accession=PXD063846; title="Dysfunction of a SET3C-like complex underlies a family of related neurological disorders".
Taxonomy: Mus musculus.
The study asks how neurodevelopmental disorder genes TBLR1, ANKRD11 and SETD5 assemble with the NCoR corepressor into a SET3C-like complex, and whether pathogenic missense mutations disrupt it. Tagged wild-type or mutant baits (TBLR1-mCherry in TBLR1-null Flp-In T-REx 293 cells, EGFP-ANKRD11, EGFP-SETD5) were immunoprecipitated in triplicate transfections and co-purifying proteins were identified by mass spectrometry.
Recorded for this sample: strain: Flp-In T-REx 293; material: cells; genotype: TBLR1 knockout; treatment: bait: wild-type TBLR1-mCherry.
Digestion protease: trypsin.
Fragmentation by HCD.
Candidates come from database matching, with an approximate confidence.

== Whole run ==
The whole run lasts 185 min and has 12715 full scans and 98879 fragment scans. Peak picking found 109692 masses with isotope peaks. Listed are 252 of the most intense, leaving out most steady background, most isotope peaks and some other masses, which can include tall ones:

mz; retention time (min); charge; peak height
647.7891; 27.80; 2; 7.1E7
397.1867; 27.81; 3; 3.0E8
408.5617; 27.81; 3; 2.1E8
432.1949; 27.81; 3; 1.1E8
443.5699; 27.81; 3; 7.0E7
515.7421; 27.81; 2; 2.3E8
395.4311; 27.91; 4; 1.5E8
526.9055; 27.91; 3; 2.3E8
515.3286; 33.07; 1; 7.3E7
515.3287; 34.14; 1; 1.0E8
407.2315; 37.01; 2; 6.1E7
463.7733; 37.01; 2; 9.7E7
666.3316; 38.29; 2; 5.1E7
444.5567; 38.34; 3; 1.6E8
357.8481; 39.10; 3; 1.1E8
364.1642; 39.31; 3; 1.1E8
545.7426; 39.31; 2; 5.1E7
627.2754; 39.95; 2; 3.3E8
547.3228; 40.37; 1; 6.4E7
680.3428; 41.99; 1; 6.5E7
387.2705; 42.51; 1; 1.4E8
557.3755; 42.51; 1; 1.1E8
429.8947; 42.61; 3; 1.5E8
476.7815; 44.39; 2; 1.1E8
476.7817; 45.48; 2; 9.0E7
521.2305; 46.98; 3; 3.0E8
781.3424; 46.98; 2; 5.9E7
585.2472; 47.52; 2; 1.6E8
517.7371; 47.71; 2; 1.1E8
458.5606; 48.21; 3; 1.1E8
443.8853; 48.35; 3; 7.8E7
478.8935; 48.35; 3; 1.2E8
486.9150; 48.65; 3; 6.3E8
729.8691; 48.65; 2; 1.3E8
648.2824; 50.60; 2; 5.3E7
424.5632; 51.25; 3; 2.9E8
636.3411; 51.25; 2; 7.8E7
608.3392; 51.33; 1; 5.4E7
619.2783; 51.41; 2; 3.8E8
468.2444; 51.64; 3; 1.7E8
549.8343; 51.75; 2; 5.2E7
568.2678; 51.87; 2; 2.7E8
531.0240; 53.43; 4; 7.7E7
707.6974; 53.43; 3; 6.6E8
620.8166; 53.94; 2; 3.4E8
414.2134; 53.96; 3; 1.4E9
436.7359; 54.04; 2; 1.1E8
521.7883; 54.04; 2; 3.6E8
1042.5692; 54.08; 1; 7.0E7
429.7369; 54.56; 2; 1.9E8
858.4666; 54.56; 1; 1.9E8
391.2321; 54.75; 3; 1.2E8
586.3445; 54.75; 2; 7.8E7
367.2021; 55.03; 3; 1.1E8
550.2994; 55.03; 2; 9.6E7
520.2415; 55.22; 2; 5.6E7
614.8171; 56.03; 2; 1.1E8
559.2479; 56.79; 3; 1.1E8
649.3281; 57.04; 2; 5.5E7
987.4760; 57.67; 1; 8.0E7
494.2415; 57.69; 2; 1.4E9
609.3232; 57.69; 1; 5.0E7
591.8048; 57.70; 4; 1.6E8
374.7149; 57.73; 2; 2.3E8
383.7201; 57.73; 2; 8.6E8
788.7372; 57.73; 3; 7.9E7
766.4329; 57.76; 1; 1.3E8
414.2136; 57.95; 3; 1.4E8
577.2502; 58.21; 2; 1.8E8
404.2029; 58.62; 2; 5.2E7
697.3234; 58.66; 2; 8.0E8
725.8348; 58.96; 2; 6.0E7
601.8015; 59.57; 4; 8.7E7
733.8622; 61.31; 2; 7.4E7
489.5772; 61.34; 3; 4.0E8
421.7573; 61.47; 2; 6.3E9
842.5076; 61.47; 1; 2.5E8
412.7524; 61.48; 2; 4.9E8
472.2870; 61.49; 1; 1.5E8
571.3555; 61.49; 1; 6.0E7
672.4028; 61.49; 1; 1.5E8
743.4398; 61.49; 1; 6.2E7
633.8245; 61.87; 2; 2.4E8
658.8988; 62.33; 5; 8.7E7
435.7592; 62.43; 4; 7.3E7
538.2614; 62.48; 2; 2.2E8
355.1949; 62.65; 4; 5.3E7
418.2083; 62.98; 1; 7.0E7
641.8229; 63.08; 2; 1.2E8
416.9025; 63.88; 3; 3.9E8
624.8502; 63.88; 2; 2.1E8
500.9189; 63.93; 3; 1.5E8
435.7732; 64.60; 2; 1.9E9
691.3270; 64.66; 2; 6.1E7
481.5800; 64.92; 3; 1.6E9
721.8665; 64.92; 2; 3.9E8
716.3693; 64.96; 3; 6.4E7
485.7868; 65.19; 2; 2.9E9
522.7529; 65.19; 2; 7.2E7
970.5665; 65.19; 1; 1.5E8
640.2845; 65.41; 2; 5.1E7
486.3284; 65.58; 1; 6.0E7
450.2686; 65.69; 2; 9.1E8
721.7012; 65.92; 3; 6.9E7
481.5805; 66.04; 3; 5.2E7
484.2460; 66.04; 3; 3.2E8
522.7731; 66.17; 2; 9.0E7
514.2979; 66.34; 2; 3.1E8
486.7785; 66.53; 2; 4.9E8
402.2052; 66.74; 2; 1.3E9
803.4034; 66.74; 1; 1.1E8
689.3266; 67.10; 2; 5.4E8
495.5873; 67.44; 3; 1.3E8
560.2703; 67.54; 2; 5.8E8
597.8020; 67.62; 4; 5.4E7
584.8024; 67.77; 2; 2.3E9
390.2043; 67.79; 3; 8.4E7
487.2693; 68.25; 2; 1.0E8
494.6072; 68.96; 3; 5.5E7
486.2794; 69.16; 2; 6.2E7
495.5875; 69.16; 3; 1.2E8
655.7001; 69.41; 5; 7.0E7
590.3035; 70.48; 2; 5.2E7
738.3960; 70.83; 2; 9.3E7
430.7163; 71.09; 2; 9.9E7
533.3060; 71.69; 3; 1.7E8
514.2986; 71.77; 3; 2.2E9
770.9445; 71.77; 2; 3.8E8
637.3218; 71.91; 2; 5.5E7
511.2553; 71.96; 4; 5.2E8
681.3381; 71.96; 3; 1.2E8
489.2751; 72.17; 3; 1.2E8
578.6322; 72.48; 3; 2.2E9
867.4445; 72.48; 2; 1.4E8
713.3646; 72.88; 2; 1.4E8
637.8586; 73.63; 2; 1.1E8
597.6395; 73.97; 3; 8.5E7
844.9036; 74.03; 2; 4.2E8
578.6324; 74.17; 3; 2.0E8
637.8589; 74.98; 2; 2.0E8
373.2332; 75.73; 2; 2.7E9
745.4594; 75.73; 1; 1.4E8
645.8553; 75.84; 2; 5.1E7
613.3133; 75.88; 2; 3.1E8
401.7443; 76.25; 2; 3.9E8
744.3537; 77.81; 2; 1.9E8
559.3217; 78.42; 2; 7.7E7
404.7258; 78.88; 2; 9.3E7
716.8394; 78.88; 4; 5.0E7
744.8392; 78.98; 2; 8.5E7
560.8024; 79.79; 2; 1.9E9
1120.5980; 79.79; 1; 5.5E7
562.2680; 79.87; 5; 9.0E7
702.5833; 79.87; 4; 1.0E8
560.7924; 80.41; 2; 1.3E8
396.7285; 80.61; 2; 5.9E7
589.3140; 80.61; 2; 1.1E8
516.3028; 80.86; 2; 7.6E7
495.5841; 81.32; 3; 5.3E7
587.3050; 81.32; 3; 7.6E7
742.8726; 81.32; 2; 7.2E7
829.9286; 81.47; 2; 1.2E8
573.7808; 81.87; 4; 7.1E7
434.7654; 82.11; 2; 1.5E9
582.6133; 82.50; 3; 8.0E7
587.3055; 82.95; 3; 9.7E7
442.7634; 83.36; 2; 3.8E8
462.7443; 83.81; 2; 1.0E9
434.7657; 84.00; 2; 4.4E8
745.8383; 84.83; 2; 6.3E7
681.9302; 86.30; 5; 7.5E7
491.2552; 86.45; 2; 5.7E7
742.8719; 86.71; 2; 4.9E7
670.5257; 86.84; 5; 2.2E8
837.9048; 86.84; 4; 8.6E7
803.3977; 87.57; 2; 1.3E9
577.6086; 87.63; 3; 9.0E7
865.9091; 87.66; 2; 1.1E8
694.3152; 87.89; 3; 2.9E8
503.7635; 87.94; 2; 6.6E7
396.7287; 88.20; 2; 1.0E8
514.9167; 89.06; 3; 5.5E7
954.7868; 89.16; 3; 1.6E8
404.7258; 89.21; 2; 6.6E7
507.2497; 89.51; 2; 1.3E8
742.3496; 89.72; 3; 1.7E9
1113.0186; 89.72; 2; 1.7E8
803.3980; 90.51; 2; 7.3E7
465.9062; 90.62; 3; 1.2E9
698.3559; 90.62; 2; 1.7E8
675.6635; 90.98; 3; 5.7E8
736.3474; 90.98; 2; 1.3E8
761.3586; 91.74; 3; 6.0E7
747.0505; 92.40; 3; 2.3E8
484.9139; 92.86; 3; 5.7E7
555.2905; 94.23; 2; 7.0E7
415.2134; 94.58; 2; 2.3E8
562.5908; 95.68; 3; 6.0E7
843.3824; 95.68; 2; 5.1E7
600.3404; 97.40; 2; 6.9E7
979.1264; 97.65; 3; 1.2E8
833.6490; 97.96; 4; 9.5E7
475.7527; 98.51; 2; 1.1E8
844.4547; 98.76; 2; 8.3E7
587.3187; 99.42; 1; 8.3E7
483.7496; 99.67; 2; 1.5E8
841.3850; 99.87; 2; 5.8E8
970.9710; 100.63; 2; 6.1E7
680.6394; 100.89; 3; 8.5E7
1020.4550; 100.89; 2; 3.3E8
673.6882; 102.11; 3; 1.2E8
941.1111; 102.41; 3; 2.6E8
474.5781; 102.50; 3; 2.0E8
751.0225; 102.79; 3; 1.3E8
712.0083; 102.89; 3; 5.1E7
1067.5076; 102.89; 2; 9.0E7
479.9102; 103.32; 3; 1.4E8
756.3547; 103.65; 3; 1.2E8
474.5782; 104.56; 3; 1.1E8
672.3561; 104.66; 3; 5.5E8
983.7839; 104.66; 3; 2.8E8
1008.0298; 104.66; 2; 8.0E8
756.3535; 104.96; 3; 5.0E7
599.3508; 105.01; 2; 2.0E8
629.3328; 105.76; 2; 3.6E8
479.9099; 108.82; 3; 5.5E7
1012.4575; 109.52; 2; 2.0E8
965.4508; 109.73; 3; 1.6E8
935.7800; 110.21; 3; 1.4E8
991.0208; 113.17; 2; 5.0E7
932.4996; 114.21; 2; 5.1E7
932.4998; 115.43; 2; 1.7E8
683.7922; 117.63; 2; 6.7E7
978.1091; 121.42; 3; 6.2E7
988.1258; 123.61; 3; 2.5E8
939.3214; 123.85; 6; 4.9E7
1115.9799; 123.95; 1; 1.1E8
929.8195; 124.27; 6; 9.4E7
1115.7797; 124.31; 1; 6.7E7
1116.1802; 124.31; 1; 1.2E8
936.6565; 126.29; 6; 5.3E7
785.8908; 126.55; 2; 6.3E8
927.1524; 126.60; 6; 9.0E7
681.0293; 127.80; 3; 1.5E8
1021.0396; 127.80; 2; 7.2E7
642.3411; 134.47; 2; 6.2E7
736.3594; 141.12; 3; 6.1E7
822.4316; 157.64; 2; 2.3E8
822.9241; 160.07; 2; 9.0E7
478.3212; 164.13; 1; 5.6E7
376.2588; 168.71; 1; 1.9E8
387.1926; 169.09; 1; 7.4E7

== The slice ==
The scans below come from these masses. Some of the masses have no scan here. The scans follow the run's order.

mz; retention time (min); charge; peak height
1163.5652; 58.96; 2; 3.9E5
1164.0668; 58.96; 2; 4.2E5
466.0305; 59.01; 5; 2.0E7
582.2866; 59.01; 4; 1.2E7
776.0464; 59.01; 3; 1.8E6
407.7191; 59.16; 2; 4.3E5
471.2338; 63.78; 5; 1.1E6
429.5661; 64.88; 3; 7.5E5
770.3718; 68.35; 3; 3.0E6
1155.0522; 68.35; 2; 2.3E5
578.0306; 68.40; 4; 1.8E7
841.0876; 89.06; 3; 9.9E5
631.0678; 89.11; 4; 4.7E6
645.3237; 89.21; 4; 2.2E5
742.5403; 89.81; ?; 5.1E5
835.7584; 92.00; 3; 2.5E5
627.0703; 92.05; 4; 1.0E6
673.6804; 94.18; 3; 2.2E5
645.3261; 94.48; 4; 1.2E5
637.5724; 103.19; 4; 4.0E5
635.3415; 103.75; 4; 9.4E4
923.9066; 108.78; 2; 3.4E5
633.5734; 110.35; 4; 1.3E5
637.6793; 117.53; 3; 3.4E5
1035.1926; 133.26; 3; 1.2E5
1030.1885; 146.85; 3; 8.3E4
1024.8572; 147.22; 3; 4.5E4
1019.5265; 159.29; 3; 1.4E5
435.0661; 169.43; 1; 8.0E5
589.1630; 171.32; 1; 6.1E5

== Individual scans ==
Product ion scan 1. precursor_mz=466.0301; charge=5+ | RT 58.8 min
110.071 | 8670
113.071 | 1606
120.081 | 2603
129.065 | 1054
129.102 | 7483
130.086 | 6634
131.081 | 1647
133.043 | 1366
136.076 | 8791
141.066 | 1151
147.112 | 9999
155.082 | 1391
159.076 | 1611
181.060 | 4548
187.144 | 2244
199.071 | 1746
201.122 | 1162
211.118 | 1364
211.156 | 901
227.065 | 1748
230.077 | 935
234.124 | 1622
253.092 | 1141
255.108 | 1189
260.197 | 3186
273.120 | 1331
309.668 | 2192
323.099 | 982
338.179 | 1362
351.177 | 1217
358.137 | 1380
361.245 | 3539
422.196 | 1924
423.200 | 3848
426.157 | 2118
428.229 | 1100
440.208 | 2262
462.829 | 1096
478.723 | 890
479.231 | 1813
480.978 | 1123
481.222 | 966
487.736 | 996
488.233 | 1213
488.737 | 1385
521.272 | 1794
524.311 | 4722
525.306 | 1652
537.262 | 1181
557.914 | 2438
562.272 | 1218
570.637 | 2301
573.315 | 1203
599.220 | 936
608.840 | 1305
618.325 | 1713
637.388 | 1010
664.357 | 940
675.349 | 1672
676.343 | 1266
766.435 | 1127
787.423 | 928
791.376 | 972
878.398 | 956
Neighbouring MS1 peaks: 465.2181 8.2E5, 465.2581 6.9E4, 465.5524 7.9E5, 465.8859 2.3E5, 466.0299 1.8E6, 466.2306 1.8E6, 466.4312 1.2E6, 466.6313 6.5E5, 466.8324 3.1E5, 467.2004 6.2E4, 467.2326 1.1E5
Peptide: QDNC[Carbamidomethyl]VHDLQAHNKEIYTIK - 99%
Marked peaks: 110.071 imm H, 129.102 y1-H2O, 130.086 y1-NH3, 133.043 imm C(cam), 136.076 imm Y, 147.112 y1, 227.065 b2-NH3, 230.077 internal-DN, 253.092 internal-HD, 260.197 y2, 358.137 b3, 361.245 y3, 426.157 b7-H2O²⁺, 524.311 y4, 570.637 y14³⁺, 573.315 y9²⁺, 599.220 b5-H2O, 608.840 y10²⁺, 637.388 y5, 664.357 y11-NH3²⁺, 766.435 y6

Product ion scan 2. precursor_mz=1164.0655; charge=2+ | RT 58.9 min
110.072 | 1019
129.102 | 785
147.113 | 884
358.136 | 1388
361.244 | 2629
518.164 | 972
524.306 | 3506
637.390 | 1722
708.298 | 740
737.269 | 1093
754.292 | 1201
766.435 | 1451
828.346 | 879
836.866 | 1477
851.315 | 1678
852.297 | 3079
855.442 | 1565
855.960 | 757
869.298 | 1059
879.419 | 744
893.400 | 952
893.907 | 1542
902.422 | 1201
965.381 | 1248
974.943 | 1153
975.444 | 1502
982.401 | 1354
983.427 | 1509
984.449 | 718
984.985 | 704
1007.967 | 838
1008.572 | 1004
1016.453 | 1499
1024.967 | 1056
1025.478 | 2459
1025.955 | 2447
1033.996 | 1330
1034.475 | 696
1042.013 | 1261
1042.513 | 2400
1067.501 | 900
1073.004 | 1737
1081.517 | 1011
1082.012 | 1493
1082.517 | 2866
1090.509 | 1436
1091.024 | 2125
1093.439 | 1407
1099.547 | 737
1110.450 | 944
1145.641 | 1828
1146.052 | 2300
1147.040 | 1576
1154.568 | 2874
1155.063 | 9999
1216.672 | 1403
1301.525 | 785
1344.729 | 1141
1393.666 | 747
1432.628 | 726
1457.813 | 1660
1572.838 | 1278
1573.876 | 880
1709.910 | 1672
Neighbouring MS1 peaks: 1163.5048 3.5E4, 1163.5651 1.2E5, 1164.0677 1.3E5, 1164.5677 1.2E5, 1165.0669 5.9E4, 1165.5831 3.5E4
Peptide: QDNC[Carbamidomethyl]VHDLQAHNKEIYTIK as its M+1 isotope - 99%
Marked peaks: 110.072 imm H, 129.102 y1-H2O, 147.113 y1, 358.136 b3, 361.244 y3, 518.164 b4, 524.306 y4, 637.390 y5, 708.298 b12-NH3²⁺, 737.269 b6-NH3, 754.292 b6, 766.435 y6, 836.866 b14-NH3²⁺, 851.315 b7-H2O, 852.297 b7-NH3, 855.442 y14²⁺, 893.400 b15-NH3²⁺, 893.907 b15-NH3²⁺ 13C, 965.381 b8-NH3, 974.943 b16-NH3²⁺, 975.444 b16-NH3²⁺ 13C, 982.401 b8, 984.985 y16²⁺, 1008.572 y8, 1024.967 b17-H2O²⁺, 1025.478 b17-NH3²⁺, 1042.013 y17²⁺, 1042.513 y17²⁺ 13C, 1081.517 b18-H2O²⁺, 1082.012 b18-NH3²⁺, 1082.517 b18-NH3²⁺ 13C, 1090.509 b18²⁺, 1091.024 y18-NH3²⁺, 1093.439 b9-NH3, 1099.547 y18²⁺, 1110.450 b9, 1145.641 y9, 1154.568 precursor-H2O²⁺, 1155.063 precursor-NH3²⁺, 1216.672 y10, 1301.525 b11-NH3, 1344.729 y11, 1432.628 b12, 1457.813 y12, 1572.838 y13, 1709.910 y14

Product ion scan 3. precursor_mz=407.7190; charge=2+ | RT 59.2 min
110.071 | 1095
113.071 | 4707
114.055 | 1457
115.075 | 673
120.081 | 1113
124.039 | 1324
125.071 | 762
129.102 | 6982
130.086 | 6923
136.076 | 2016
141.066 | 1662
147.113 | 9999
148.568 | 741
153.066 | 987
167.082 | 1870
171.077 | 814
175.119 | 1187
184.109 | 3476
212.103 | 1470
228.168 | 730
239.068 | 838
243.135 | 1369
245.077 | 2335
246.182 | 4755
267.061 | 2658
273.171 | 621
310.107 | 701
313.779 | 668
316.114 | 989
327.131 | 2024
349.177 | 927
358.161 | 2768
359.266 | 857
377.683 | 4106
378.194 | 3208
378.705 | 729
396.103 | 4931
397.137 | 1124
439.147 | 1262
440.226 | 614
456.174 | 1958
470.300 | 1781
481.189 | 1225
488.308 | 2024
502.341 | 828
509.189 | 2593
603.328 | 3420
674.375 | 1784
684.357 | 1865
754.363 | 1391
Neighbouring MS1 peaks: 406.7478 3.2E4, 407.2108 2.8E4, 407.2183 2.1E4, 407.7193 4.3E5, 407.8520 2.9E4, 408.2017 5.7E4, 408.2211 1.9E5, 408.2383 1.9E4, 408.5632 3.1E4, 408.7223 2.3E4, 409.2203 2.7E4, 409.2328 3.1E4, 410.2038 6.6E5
Peptide: [Delta:H(2)C(2)]-NADELVK - 90%
Marked peaks: 113.071 a1, 129.102 y1-H2O, 130.086 y1-NH3, 141.066 b1, 147.113 y1, 184.109 a2, 212.103 b2, 243.135 internal-EL, 245.077 internal-DE, 246.182 y2, 310.107 b3-NH3, 316.114 internal-ADE, 327.131 b3, 358.161 internal-DEL, 359.266 y3, 439.147 b4-NH3, 456.174 b4, 470.300 y4-H2O, 488.308 y4, 603.328 y5, 674.375 y6

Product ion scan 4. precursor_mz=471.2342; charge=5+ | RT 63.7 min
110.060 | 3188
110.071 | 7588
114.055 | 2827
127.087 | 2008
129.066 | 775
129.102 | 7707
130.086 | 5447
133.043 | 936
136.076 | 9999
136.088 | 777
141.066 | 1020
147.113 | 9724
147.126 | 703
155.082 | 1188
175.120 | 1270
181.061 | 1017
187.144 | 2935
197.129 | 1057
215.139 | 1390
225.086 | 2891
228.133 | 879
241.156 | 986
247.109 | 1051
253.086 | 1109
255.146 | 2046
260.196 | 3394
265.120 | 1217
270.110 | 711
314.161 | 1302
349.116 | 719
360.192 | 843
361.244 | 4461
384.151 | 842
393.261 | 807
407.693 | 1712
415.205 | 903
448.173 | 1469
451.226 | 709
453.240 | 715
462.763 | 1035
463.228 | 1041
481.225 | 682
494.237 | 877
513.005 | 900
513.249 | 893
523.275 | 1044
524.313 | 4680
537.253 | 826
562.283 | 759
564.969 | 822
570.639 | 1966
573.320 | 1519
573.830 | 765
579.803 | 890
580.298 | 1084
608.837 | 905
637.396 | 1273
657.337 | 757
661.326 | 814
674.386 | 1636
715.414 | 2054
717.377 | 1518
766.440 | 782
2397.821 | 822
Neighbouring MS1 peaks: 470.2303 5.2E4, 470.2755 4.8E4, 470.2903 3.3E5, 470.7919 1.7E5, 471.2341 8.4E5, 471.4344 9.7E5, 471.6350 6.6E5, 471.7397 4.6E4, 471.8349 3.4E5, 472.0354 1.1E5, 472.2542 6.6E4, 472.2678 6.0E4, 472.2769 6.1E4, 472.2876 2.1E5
Against scan 1, the neutral mass is about 26.02 Da heavier. Shared peaks include scan 1's y2, y3, y4, y5, y6, y9²⁺, y10²⁺ and y14³⁺. Moved by the same mass: scan 1's b3 to 384.151.
Peptide: [Delta:H(2)C(2)]-QDNC[Carbamidomethyl]VHDLQAHNKEIYTIK - 90%
Marked peaks: 110.071 imm H, 127.087 a1, 129.102 y1-H2O, 130.086 y1-NH3, 133.043 imm C(cam), 136.076 imm Y, 147.113 y1, 155.082 b1, 187.144 internal-TI-CO, 197.129 internal-TI-H2O, 215.139 internal-TI, 247.109 internal-YT-H2O, 253.086 b2-NH3, 260.196 y2, 265.120 internal-YT, 270.110 b2, 361.244 y3, 384.151 b3, 448.173 b7²⁺, 494.237 internal-HDLQ, 524.313 y4, 570.639 y14³⁺, 573.320 y9²⁺, 608.837 y10²⁺, 637.396 y5, 766.440 y6

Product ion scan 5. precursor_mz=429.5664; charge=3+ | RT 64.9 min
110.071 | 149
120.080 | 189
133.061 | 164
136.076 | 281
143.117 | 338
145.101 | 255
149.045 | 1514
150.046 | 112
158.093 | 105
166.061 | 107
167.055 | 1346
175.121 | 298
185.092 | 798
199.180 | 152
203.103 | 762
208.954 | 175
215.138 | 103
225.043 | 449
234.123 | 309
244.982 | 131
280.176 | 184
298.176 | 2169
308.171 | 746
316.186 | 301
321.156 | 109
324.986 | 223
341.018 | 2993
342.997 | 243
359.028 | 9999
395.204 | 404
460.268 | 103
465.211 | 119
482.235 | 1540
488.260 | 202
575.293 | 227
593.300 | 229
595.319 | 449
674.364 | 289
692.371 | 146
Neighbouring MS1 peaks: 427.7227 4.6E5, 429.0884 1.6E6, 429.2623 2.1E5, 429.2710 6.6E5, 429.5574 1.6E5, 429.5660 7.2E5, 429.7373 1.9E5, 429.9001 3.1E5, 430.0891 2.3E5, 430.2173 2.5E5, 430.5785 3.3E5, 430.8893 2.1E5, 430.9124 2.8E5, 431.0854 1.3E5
Peptide: [Carbamidomethyl]-IHPTSVISGYR - 65%; else IH[Carbamidomethyl]PTSVISGYR - 5%
Localization is not certain.
Marked peaks for the leading candidate: 110.071 imm H, 136.076 imm Y, 143.117 a1, 158.093 y1-NH3, 175.121 y1, 280.176 a2, 308.171 b2, 321.156 y2-NH3, 395.204 y3, 465.211 y4-NH3, 482.235 y4, 488.260 b4-H2O, 575.293 b5-H2O, 593.300 b5, 595.319 y5, 674.364 b6-H2O, 692.371 b6

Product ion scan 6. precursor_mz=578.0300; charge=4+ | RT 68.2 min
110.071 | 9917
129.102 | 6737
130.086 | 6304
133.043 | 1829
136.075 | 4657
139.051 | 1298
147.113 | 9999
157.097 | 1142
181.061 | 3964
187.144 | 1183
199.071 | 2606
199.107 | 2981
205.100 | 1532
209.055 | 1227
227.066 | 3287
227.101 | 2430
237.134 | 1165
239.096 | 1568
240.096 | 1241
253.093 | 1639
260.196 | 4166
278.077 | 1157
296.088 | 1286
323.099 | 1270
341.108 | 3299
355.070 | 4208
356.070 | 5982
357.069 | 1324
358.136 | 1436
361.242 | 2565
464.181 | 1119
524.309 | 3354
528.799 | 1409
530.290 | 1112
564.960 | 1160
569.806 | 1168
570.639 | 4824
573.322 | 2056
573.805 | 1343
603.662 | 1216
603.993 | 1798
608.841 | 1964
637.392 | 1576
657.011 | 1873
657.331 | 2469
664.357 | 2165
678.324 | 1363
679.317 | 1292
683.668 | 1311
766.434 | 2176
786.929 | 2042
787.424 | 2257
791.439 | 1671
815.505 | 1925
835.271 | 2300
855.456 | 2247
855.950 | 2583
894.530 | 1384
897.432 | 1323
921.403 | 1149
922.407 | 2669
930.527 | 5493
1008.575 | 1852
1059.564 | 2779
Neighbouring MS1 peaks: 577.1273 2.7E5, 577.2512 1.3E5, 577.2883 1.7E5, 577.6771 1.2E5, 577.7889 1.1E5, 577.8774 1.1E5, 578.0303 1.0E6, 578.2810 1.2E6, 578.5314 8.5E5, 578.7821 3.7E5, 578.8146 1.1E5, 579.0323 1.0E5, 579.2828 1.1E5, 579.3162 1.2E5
Against scan 1, this peptide measures about 17.02 Da lighter. The peaks in common include scan 1's y2, y3, y4, y5, y6, y9²⁺, y10²⁺ and y14³⁺. Moved by the same mass: that scan's b3 to 341.108.
Peptide: [Gln->pyro-Glu]-QDNC[Carbamidomethyl]VHDLQAHNKEIYTIK - 99%
Marked peaks: 110.071 imm H, 129.102 y1-H2O, 130.086 y1-NH3, 133.043 imm C(cam), 136.075 imm Y, 147.113 y1, 199.071 a2, 209.055 b2-H2O, 227.066 b2, 237.134 internal-VH, 253.093 internal-HD, 260.196 y2, 323.099 b3-H2O, 341.108 b3, 361.242 y3, 524.309 y4, 570.639 y14³⁺, 573.322 y9²⁺, 603.662 y15³⁺, 603.993 y15³⁺ 13C, 608.841 y10²⁺, 637.392 y5, 657.011 y16³⁺, 664.357 y11-NH3²⁺, 766.434 y6, 786.929 y13²⁺, 787.424 y13²⁺ 13C, 835.271 b7-NH3, 855.456 y14²⁺, 855.950 y14²⁺ 13C, 894.530 y7, 1008.575 y8

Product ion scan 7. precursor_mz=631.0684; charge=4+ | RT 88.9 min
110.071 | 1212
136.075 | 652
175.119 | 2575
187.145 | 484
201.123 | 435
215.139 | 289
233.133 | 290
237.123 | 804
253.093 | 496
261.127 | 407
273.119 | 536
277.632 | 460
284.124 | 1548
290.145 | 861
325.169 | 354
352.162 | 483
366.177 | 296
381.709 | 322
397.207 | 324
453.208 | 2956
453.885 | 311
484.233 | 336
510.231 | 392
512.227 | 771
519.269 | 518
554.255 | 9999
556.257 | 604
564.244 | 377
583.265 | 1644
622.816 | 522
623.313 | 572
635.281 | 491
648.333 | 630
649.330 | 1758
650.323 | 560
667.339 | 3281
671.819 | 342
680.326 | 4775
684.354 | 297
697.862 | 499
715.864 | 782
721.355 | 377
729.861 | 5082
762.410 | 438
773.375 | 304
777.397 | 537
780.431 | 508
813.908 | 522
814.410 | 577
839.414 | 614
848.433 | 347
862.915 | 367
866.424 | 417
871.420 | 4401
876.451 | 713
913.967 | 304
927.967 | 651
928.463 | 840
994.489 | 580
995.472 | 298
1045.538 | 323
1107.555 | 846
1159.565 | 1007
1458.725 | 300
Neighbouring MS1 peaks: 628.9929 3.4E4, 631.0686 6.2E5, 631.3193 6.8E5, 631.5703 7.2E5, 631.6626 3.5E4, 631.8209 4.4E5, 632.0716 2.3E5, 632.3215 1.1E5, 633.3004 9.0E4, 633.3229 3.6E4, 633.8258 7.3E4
Peptide: M[Oxidation]LNHAPSVQIHDVPADLLTYDR - 99%
Marked peaks: 110.071 imm H, 136.075 imm Y, 175.119 y1, 187.145 internal-LT-CO, 215.139 internal-LT, 233.133 a2, 253.093 internal-HD, 261.127 b2, 273.119 y2-NH3, 277.632 y4²⁺, 284.124 internal-PAD, 290.145 y2, 325.169 y5-H2O²⁺, 352.162 internal-HDV, 366.177 internal-IHD, 381.709 y6-H2O²⁺, 397.207 internal-PADL, 453.208 y3, 453.885 b12³⁺, 484.233 a4, 512.227 b4, 519.269 b14³⁺, 554.255 y4, 583.265 b5, 622.816 b11²⁺, 623.313 b11²⁺ 13C, 649.330 y5-H2O, 650.323 y5-NH3, 667.339 y5, 671.819 b12-NH3²⁺, 680.326 b6, 721.355 b13-NH3²⁺, 729.861 b13²⁺, 762.410 y6-H2O, 780.431 y6, 813.908 b15²⁺, 814.410 b15²⁺ 13C, 862.915 b16-NH3²⁺, 866.424 b8, 871.420 b16²⁺, 927.967 b17²⁺, 928.463 b17²⁺ 13C, 994.489 b9, 1045.538 y9-H2O, 1107.555 b10, 1458.725 b13

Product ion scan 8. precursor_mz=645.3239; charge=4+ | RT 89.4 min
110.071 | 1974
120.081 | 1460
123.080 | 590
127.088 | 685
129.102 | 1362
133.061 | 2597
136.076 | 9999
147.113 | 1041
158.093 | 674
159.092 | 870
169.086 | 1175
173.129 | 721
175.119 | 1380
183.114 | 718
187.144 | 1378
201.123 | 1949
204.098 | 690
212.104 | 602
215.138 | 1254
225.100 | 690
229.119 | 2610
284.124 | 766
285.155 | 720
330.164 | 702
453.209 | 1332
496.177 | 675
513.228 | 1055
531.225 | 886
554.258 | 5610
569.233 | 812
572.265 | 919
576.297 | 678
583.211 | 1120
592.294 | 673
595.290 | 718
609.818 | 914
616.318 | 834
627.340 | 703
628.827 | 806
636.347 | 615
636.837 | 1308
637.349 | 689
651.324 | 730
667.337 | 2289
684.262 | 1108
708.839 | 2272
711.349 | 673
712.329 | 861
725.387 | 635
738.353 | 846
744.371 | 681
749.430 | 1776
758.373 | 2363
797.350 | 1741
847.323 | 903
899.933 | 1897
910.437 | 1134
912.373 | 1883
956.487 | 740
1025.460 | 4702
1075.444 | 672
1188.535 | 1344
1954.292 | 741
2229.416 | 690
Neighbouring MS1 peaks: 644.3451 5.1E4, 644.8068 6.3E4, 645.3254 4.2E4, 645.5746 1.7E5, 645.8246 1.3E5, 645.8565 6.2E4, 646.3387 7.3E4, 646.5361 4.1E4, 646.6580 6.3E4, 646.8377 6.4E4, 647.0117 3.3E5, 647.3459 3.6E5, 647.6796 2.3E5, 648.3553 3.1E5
Peptide: unidentified

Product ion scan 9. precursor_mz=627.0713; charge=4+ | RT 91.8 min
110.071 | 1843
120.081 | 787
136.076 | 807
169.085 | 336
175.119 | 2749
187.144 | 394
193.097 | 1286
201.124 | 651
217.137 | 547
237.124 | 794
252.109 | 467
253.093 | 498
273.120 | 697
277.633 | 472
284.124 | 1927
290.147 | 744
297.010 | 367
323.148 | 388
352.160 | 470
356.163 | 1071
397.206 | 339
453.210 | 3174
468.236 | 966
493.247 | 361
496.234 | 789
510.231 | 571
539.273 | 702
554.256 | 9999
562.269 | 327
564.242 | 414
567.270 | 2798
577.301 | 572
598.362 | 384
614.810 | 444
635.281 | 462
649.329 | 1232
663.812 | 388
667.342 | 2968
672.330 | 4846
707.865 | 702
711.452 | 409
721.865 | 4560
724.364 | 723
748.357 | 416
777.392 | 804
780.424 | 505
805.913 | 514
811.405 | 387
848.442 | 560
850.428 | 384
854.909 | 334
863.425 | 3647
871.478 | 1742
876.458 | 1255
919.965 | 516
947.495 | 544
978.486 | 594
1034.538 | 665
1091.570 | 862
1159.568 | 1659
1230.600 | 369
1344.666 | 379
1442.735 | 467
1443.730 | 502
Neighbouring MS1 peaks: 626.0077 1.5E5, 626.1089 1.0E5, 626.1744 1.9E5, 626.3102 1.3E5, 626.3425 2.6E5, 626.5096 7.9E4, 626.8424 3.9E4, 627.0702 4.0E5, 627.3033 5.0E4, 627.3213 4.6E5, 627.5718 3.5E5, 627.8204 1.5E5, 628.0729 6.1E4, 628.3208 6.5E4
Relative to scan 7, this peptide measures about 15.99 Da lighter. Recurring here: scan 7's y1, y2, y3, y4, y4²⁺, y5 and y6. Shifted by that mass: that scan's b4 to 496.234, b5 to 567.270, b8 to 850.428, b9 to 978.486, b10 to 1091.570.
Peptide: MLNHAPSVQIHDVPADLLTYDR - 99%
Marked peaks: 110.071 imm H, 136.076 imm Y, 175.119 y1, 217.137 a2, 252.109 internal-NH, 253.093 internal-HD, 273.120 y2-NH3, 277.633 y4²⁺, 284.124 internal-PAD, 290.147 y2, 323.148 internal-NHA, 352.160 internal-HDV, 397.206 internal-PADL, 453.210 y3, 496.234 b4, 539.273 a5, 554.256 y4, 567.270 b5, 614.810 b11²⁺, 649.329 y5-H2O, 663.812 b12-NH3²⁺, 667.342 y5, 672.330 b12²⁺, 721.865 b13²⁺, 780.424 y6, 805.913 b15²⁺, 850.428 b8, 854.909 b16-NH3²⁺, 863.425 b16²⁺, 919.965 b17²⁺, 978.486 b9, 1091.570 b10, 1442.735 b13, 1443.730 b13 13C

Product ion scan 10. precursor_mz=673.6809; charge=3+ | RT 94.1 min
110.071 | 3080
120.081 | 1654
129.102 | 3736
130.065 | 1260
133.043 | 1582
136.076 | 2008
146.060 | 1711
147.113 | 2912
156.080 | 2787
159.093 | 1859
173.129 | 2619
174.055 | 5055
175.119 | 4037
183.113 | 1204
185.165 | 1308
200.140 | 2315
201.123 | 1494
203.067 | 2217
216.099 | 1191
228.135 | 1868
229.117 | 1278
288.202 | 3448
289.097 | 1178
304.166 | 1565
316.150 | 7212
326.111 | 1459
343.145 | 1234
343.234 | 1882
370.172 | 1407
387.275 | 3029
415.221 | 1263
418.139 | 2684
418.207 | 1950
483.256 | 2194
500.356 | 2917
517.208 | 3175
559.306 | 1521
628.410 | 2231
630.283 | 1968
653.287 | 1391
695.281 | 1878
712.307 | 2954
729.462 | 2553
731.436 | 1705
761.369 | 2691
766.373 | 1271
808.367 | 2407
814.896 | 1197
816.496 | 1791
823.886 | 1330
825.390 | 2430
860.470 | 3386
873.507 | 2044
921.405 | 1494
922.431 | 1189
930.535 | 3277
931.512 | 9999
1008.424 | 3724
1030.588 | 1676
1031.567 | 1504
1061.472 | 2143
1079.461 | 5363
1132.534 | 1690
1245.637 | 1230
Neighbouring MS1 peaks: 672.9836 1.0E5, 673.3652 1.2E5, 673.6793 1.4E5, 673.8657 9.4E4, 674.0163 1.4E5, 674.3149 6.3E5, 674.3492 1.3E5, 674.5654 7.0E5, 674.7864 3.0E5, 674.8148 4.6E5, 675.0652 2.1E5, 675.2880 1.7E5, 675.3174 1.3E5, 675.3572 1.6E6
Peptide: IW[Trp->Kynurenin]NLNENSNGGSTQLVLR - 90%
Marked peaks: 159.093 imm W, 175.119 y1, 288.202 y2, 304.166 b2, 387.275 y3, 418.207 b3, 500.356 y4, 628.410 y5, 729.462 y6, 816.496 y7, 873.507 y8, 930.535 y9, 1245.637 y12

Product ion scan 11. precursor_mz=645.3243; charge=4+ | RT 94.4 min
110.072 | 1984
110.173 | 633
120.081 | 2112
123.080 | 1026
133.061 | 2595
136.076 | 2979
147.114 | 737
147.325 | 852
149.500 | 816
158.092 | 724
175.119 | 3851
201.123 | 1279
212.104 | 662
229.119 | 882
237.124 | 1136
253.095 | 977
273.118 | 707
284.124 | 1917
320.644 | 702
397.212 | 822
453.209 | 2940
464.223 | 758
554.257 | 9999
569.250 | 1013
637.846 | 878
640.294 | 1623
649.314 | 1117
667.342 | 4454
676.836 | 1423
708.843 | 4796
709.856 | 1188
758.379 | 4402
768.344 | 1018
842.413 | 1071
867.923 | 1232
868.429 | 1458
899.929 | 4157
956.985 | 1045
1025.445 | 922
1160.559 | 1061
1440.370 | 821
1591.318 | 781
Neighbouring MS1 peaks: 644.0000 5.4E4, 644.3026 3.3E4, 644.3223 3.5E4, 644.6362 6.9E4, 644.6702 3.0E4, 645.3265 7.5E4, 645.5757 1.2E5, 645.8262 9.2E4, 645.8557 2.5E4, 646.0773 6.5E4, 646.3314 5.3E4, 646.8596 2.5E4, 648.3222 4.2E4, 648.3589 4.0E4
Peptide: [Carbamidomethyl]-M[Oxidation]LNHAPSVQIHDVPADLLTYDR - 25%; else M[Oxidation]LNH[Carbamidomethyl]APSVQIHDVPADLLTYDR - 10%
Localization is not certain.
Marked peaks for the leading candidate: 110.072 imm H, 136.076 imm Y, 158.092 y1-NH3, 175.119 y1, 201.123 internal-DL-CO, 229.119 internal-DL, 253.095 internal-HD, 273.118 y2-NH3, 284.124 internal-PAD, 320.644 b5²⁺, 453.209 y3, 554.257 y4, 569.250 b4, 640.294 b5, 667.342 y5, 708.843 b12²⁺, 758.379 b13²⁺, 842.413 b15²⁺, 899.929 b16²⁺

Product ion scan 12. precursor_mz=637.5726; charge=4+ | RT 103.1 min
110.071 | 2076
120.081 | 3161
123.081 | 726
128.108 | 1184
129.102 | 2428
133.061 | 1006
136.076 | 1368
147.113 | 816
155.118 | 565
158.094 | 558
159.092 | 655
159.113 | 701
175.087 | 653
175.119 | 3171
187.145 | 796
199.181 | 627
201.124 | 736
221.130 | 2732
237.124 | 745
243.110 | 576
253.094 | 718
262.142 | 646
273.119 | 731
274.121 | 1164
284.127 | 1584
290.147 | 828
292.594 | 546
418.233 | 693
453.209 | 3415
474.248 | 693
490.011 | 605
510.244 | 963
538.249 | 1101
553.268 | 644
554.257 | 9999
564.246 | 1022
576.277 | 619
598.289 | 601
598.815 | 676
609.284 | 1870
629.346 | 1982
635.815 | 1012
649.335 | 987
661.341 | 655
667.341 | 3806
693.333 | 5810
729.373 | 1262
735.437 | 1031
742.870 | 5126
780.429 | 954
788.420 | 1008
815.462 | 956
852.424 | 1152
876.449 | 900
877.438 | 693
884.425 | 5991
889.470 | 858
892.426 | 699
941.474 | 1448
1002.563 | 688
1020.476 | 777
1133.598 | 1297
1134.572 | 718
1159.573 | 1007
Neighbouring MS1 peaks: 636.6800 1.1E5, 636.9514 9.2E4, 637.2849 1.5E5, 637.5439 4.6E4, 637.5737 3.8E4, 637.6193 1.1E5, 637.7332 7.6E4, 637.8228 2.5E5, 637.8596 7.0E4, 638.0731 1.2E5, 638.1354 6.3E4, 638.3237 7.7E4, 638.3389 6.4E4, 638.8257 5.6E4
Against scan 7, the neutral mass is about 26.02 Da heavier. Recurring here: that scan's y1, y2, y3, y4, y5 and y6. Shifted by that mass, divided by the ion's charge: that scan's b4 to 538.249, b5 to 609.284, b8 to 892.426, b11²⁺ to 635.815, b13²⁺ to 742.870.
Peptide: [Delta:H(2)C(2)]-M[Oxidation]LNHAPSVQIHDVPADLLTYDR - 80%
Marked peaks: 110.071 imm H, 136.076 imm Y, 158.094 y1-NH3, 175.119 y1, 253.094 internal-HD, 273.119 y2-NH3, 290.147 y2, 453.209 y3, 474.248 b4-CH4SO, 538.249 b4, 554.257 y4, 609.284 b5, 635.815 b11²⁺, 649.335 y5-H2O, 667.341 y5, 693.333 b12²⁺, 742.870 b13²⁺, 780.429 y6, 877.438 y7-H2O, 884.425 b16²⁺, 892.426 b8, 1020.476 b9, 1133.598 b10

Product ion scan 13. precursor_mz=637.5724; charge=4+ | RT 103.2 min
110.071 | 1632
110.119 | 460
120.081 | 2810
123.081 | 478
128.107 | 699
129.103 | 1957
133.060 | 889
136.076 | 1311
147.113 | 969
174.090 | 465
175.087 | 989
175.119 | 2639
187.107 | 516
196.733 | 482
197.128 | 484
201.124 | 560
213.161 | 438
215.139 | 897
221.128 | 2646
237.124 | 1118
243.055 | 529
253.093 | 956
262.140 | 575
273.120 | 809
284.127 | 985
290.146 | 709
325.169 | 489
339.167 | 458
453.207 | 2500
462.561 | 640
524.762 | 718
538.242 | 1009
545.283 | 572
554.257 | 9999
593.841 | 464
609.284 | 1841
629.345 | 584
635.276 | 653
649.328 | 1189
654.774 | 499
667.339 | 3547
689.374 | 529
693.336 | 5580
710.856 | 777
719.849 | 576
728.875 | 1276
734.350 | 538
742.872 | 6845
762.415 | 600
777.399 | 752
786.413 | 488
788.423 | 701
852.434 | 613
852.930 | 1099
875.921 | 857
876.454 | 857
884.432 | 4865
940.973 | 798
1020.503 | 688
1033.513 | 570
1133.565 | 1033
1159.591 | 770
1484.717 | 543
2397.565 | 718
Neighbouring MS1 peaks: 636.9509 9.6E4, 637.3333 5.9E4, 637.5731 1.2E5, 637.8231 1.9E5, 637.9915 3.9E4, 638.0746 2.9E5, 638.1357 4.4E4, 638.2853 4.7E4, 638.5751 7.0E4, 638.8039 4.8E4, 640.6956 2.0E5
Relative to scan 7, this peptide measures about 26.02 Da heavier. Shared peaks include scan 7's y1, y2, y3, y4 and y5. Shifted by that mass, divided by the ion's charge: that scan's b4 to 538.242, b5 to 609.284, b9 to 1020.503, b10 to 1133.565, b12³⁺ to 462.561.
Peptide: [Delta:H(2)C(2)]-M[Oxidation]LNHAPSVQIHDVPADLLTYDR - 80%
Marked peaks: 110.071 imm H, 136.076 imm Y, 175.119 y1, 187.107 internal-SV, 197.128 internal-VP, 215.139 internal-LT, 253.093 internal-HD, 273.120 y2-NH3, 284.127 internal-PAD, 290.146 y2, 325.169 y5-H2O²⁺, 453.207 y3, 462.561 b12³⁺, 538.242 b4, 545.283 b5-CH4SO, 554.257 y4, 609.284 b5, 649.328 y5-H2O, 667.339 y5, 693.336 b12²⁺, 734.350 b13-NH3²⁺, 742.872 b13²⁺, 762.415 y6-H2O, 875.921 b16-NH3²⁺, 884.432 b16²⁺, 940.973 b17²⁺, 1020.503 b9, 1133.565 b10, 1484.717 b13

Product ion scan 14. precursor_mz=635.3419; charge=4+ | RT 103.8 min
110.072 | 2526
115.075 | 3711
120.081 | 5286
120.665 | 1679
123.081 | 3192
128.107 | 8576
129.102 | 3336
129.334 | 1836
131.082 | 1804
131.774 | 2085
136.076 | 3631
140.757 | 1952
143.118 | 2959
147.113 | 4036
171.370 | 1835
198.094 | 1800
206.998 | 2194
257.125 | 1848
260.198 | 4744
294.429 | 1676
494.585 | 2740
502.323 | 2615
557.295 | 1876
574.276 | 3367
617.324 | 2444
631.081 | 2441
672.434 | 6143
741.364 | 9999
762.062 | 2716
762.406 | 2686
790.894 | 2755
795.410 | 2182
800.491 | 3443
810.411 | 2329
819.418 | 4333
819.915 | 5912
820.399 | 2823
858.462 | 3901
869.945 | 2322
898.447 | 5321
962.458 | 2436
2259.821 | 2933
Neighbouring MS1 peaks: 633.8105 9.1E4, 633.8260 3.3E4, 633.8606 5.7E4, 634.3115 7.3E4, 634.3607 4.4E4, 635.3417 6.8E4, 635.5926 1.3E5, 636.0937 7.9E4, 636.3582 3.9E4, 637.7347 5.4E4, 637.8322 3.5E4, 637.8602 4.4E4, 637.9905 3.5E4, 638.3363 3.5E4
Peptide: [Acetyl]-IVSRPEELREDDVGTGAGLLEIK - 55%
Marked peaks: 128.107 a1, 129.102 y1-H2O, 147.113 y1, 260.198 y2, 494.585 b12³⁺, 502.323 y4, 617.324 b10-H2O²⁺, 631.081 precursor-NH3⁴⁺, 672.434 y6, 741.364 b12²⁺, 762.062 y21³⁺, 790.894 b13²⁺, 800.491 y8, 810.411 b14-H2O²⁺, 819.418 b14²⁺, 819.915 b14²⁺ 13C, 869.945 b15²⁺, 898.447 b16²⁺, 962.458 b18²⁺

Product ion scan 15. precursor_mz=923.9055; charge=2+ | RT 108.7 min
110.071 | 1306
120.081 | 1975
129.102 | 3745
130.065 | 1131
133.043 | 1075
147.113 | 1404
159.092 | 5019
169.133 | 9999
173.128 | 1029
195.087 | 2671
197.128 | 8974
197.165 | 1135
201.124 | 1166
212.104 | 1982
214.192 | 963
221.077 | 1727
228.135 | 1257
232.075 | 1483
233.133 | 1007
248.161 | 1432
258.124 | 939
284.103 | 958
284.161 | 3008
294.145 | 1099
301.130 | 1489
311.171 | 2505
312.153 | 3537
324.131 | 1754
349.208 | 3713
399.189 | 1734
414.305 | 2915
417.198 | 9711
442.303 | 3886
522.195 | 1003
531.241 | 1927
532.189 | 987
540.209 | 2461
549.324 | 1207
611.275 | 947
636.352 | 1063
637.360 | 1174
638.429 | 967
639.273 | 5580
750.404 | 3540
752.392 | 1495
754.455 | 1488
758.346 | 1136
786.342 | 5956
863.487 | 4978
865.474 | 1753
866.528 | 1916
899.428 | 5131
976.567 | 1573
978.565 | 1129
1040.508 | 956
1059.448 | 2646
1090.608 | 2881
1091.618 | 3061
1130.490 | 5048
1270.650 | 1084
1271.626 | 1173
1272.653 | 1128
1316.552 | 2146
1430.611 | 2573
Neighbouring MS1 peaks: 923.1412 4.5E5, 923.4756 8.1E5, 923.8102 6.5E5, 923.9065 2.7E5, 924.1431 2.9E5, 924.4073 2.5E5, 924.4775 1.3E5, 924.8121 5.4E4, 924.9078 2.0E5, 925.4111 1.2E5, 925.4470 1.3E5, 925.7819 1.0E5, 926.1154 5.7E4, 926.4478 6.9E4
Peptide: GHESEVFIC[Carbamidomethyl]AWNPVSD - 99%
Marked peaks: 110.071 imm H, 120.081 imm F, 133.043 imm C(cam), 159.092 imm W, 195.087 b2, 221.077 y2, 284.161 internal-PVS, 311.171 internal-NPV, 324.131 b3, 399.189 y4-H2O, 417.198 y4, 522.195 b5-H2O, 531.241 y5, 540.209 b5, 611.275 a6, 639.273 b6, 758.346 a7, 786.342 b7, 899.428 b8, 1059.448 b9, 1130.490 b10, 1316.552 b11, 1430.611 b12

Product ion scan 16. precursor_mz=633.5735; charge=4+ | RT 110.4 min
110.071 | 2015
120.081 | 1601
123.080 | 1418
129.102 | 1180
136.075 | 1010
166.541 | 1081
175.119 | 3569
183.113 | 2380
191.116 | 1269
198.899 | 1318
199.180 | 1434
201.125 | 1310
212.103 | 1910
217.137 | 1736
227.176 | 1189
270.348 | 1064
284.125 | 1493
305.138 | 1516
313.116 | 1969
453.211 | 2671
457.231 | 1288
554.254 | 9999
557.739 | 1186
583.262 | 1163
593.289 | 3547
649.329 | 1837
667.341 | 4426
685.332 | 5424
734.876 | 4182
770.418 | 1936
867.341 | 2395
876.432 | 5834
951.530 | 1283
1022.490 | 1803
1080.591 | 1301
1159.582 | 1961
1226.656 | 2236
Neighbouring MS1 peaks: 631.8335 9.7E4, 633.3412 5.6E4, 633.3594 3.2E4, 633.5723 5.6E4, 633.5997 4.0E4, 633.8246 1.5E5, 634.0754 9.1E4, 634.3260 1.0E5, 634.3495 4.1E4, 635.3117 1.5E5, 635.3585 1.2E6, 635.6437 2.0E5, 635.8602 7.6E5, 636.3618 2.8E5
Peptide: [Delta:H(2)C(2)]-MLNHAPSVQIHDVPADLLTYDR - 35%
Marked peaks: 110.071 imm H, 136.075 imm Y, 175.119 y1, 199.180 internal-LL-CO, 227.176 internal-LL, 284.125 internal-PAD, 453.211 y3, 457.231 b12³⁺, 554.254 y4, 593.289 b5, 649.329 y5-H2O, 667.341 y5, 685.332 b12²⁺, 734.876 b13²⁺, 876.432 b8

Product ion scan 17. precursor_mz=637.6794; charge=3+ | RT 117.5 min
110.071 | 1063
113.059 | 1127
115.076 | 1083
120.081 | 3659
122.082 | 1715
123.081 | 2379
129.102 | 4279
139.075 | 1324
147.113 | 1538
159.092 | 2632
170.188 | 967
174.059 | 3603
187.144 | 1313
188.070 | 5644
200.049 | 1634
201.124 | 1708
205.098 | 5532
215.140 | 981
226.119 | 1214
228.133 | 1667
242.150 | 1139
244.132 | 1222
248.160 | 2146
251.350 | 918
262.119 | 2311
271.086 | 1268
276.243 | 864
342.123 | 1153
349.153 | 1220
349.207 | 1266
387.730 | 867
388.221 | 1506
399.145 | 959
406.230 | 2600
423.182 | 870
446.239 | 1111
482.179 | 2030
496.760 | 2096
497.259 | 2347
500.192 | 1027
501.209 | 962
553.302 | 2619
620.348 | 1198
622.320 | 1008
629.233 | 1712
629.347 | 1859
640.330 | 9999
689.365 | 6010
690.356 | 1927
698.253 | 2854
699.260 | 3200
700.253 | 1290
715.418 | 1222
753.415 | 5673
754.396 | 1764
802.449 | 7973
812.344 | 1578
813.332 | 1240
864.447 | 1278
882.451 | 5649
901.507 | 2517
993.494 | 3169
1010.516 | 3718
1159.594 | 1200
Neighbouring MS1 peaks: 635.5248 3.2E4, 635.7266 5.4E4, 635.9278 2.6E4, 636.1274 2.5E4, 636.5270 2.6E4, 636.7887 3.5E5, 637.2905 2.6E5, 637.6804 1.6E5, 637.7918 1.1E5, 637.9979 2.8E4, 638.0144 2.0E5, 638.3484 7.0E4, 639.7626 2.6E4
Peptide: EKLGFAGVVQEISFGTTK - 98%
Marked peaks: 120.081 imm F, 129.102 y1-H2O, 147.113 y1, 201.124 internal-IS, 205.098 internal-GF, 228.133 internal-VQ, 248.160 y2, 349.207 y3, 388.221 y4-H2O, 406.230 y4, 496.760 y9-H2O²⁺, 497.259 y9-H2O²⁺ 13C, 553.302 y5, 622.320 y6-H2O, 640.330 y6, 753.415 y7, 802.449 b8, 864.447 y8-H2O, 882.451 y8, 901.507 b9, 993.494 y9-NH3, 1010.516 y9

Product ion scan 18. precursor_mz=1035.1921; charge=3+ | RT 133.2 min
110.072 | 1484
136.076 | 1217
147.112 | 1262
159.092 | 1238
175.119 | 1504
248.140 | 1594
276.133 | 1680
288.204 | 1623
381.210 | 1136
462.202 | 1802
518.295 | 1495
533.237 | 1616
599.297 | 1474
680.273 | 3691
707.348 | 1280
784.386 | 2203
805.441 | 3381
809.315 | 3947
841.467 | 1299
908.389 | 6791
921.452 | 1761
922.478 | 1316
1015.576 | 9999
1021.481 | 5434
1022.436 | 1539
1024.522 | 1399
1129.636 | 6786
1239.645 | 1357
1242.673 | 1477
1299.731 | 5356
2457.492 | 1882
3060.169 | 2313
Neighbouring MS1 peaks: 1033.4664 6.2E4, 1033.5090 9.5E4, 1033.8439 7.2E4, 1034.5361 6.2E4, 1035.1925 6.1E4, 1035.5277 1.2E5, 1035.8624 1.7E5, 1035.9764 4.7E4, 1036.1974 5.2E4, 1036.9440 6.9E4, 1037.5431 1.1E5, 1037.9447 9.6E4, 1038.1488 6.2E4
Peptide: [Carbamidomethyl]-AFADAM[Oxidation]EVIPSTLAENAGLNPISTVTELR - 75%
Marked peaks: 175.119 y1, 248.140 a2, 276.133 b2, 288.204 y2, 462.202 b4, 518.295 y4, 533.237 b5, 680.273 b6, 805.441 y7, 809.315 b7, 908.389 b8, 1015.576 y9, 1021.481 b9, 1129.636 y10, 1299.731 y12

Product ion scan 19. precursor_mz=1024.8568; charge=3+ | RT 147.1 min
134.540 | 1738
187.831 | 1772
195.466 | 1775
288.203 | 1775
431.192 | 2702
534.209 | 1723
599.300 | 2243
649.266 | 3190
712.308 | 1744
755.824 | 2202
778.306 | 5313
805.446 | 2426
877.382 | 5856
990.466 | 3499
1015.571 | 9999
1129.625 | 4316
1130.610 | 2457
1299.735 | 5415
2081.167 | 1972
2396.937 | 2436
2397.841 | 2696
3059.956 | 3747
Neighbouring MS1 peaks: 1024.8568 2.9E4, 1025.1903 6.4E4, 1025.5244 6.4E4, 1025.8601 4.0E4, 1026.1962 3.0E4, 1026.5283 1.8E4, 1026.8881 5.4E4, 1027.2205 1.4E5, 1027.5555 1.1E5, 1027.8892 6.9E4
Peptide: [Delta:H(2)C(2)]-AFADAM[Oxidation]EVIPSTLAENAGLNPISTVTELR - 40%
Marked peaks: 288.203 y2, 431.192 b4, 649.266 b6, 778.306 b7, 805.446 y7, 877.382 b8, 990.466 b9, 1015.571 y9, 1129.625 y10, 1299.735 y12

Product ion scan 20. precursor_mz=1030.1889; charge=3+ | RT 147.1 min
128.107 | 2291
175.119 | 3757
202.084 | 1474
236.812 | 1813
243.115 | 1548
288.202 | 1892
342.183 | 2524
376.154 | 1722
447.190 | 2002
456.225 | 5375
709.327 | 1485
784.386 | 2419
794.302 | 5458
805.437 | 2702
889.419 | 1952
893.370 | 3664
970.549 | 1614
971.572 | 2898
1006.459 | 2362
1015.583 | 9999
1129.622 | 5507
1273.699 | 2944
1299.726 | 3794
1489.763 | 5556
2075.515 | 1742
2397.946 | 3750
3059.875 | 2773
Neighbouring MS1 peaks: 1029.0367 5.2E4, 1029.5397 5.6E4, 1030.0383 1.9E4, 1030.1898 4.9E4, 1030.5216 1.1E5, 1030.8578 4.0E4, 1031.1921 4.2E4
Peptide: [Acetyl]-AFADAM[Oxidation]EVIPSTLAENAGLNPISTVTELR - 30%
Marked peaks: 175.119 y1, 243.115 b2-H2O, 288.202 y2, 376.154 internal-M[Oxidation]EV, 447.190 b4, 794.302 b7, 805.437 y7, 893.370 b8, 1006.459 b9, 1015.583 y9, 1129.622 y10, 1299.726 y12

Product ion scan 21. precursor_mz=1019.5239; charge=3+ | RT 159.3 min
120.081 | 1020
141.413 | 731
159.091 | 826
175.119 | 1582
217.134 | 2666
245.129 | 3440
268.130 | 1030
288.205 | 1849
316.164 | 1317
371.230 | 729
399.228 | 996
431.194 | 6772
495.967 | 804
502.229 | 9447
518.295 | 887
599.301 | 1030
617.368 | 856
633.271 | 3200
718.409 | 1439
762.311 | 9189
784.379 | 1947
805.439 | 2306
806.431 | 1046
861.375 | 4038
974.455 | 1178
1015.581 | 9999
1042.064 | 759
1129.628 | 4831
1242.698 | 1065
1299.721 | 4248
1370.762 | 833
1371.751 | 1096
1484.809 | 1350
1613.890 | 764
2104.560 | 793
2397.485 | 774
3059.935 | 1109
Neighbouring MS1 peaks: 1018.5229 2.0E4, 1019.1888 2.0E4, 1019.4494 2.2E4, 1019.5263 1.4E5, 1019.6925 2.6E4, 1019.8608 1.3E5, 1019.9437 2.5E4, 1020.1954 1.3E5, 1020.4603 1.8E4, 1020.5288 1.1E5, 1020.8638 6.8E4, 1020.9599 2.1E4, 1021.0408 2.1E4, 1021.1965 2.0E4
Peptide: [Delta:H(2)C(2)]-AFADAMEVIPSTLAENAGLNPISTVTELR - 90%
Marked peaks: 120.081 imm F, 175.119 y1, 217.134 a2, 245.129 b2, 288.205 y2, 316.164 b3, 399.228 y3-H2O, 431.194 b4, 502.229 b5, 518.295 y4, 599.301 internal-PSTLAE, 617.368 y5, 633.271 b6, 718.409 y6, 762.311 b7, 805.439 y7, 861.375 b8, 974.455 b9, 1015.581 y9, 1042.064 y20²⁺, 1129.628 y10, 1242.698 y11, 1299.721 y12, 1370.762 y13, 1484.809 y14

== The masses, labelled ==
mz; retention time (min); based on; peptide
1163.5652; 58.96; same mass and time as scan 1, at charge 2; QDNC[Carbamidomethyl]VHDLQAHNKEIYTIK
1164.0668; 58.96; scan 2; QDNC[Carbamidomethyl]VHDLQAHNKEIYTIK as its M+1 isotope
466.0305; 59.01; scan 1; QDNC[Carbamidomethyl]VHDLQAHNKEIYTIK
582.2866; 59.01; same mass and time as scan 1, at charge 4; QDNC[Carbamidomethyl]VHDLQAHNKEIYTIK
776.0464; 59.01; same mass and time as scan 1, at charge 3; QDNC[Carbamidomethyl]VHDLQAHNKEIYTIK
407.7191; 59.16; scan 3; [Delta:H(2)C(2)]-NADELVK
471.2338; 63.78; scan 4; [Delta:H(2)C(2)]-QDNC[Carbamidomethyl]VHDLQAHNKEIYTIK
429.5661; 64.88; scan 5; [Carbamidomethyl]-IHPTSVISGYR (uncertain)
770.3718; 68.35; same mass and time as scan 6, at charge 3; [Gln->pyro-Glu]-QDNC[Carbamidomethyl]VHDLQAHNKEIYTIK
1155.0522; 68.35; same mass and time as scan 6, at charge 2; [Gln->pyro-Glu]-QDNC[Carbamidomethyl]VHDLQAHNKEIYTIK
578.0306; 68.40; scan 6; [Gln->pyro-Glu]-QDNC[Carbamidomethyl]VHDLQAHNKEIYTIK
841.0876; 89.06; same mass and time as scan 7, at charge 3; M[Oxidation]LNHAPSVQIHDVPADLLTYDR
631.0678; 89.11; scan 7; M[Oxidation]LNHAPSVQIHDVPADLLTYDR
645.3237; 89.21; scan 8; not assigned
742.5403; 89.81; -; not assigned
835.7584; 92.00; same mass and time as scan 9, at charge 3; MLNHAPSVQIHDVPADLLTYDR
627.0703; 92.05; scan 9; MLNHAPSVQIHDVPADLLTYDR
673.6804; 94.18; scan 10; IW[Trp->Kynurenin]NLNENSNGGSTQLVLR
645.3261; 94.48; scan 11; [Carbamidomethyl]-M[Oxidation]LNHAPSVQIHDVPADLLTYDR (only a guess)
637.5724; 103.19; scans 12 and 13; [Delta:H(2)C(2)]-M[Oxidation]LNHAPSVQIHDVPADLLTYDR (uncertain)
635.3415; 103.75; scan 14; [Acetyl]-IVSRPEELREDDVGTGAGLLEIK (uncertain)
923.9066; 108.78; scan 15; GHESEVFIC[Carbamidomethyl]AWNPVSD
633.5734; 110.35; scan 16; [Delta:H(2)C(2)]-MLNHAPSVQIHDVPADLLTYDR (only a guess)
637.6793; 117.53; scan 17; EKLGFAGVVQEISFGTTK
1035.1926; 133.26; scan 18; [Carbamidomethyl]-AFADAM[Oxidation]EVIPSTLAENAGLNPISTVTELR (uncertain)
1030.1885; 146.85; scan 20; [Acetyl]-AFADAM[Oxidation]EVIPSTLAENAGLNPISTVTELR (only a guess)
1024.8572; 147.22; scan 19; [Delta:H(2)C(2)]-AFADAM[Oxidation]EVIPSTLAENAGLNPISTVTELR (only a guess)
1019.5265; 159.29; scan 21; [Delta:H(2)C(2)]-AFADAMEVIPSTLAENAGLNPISTVTELR
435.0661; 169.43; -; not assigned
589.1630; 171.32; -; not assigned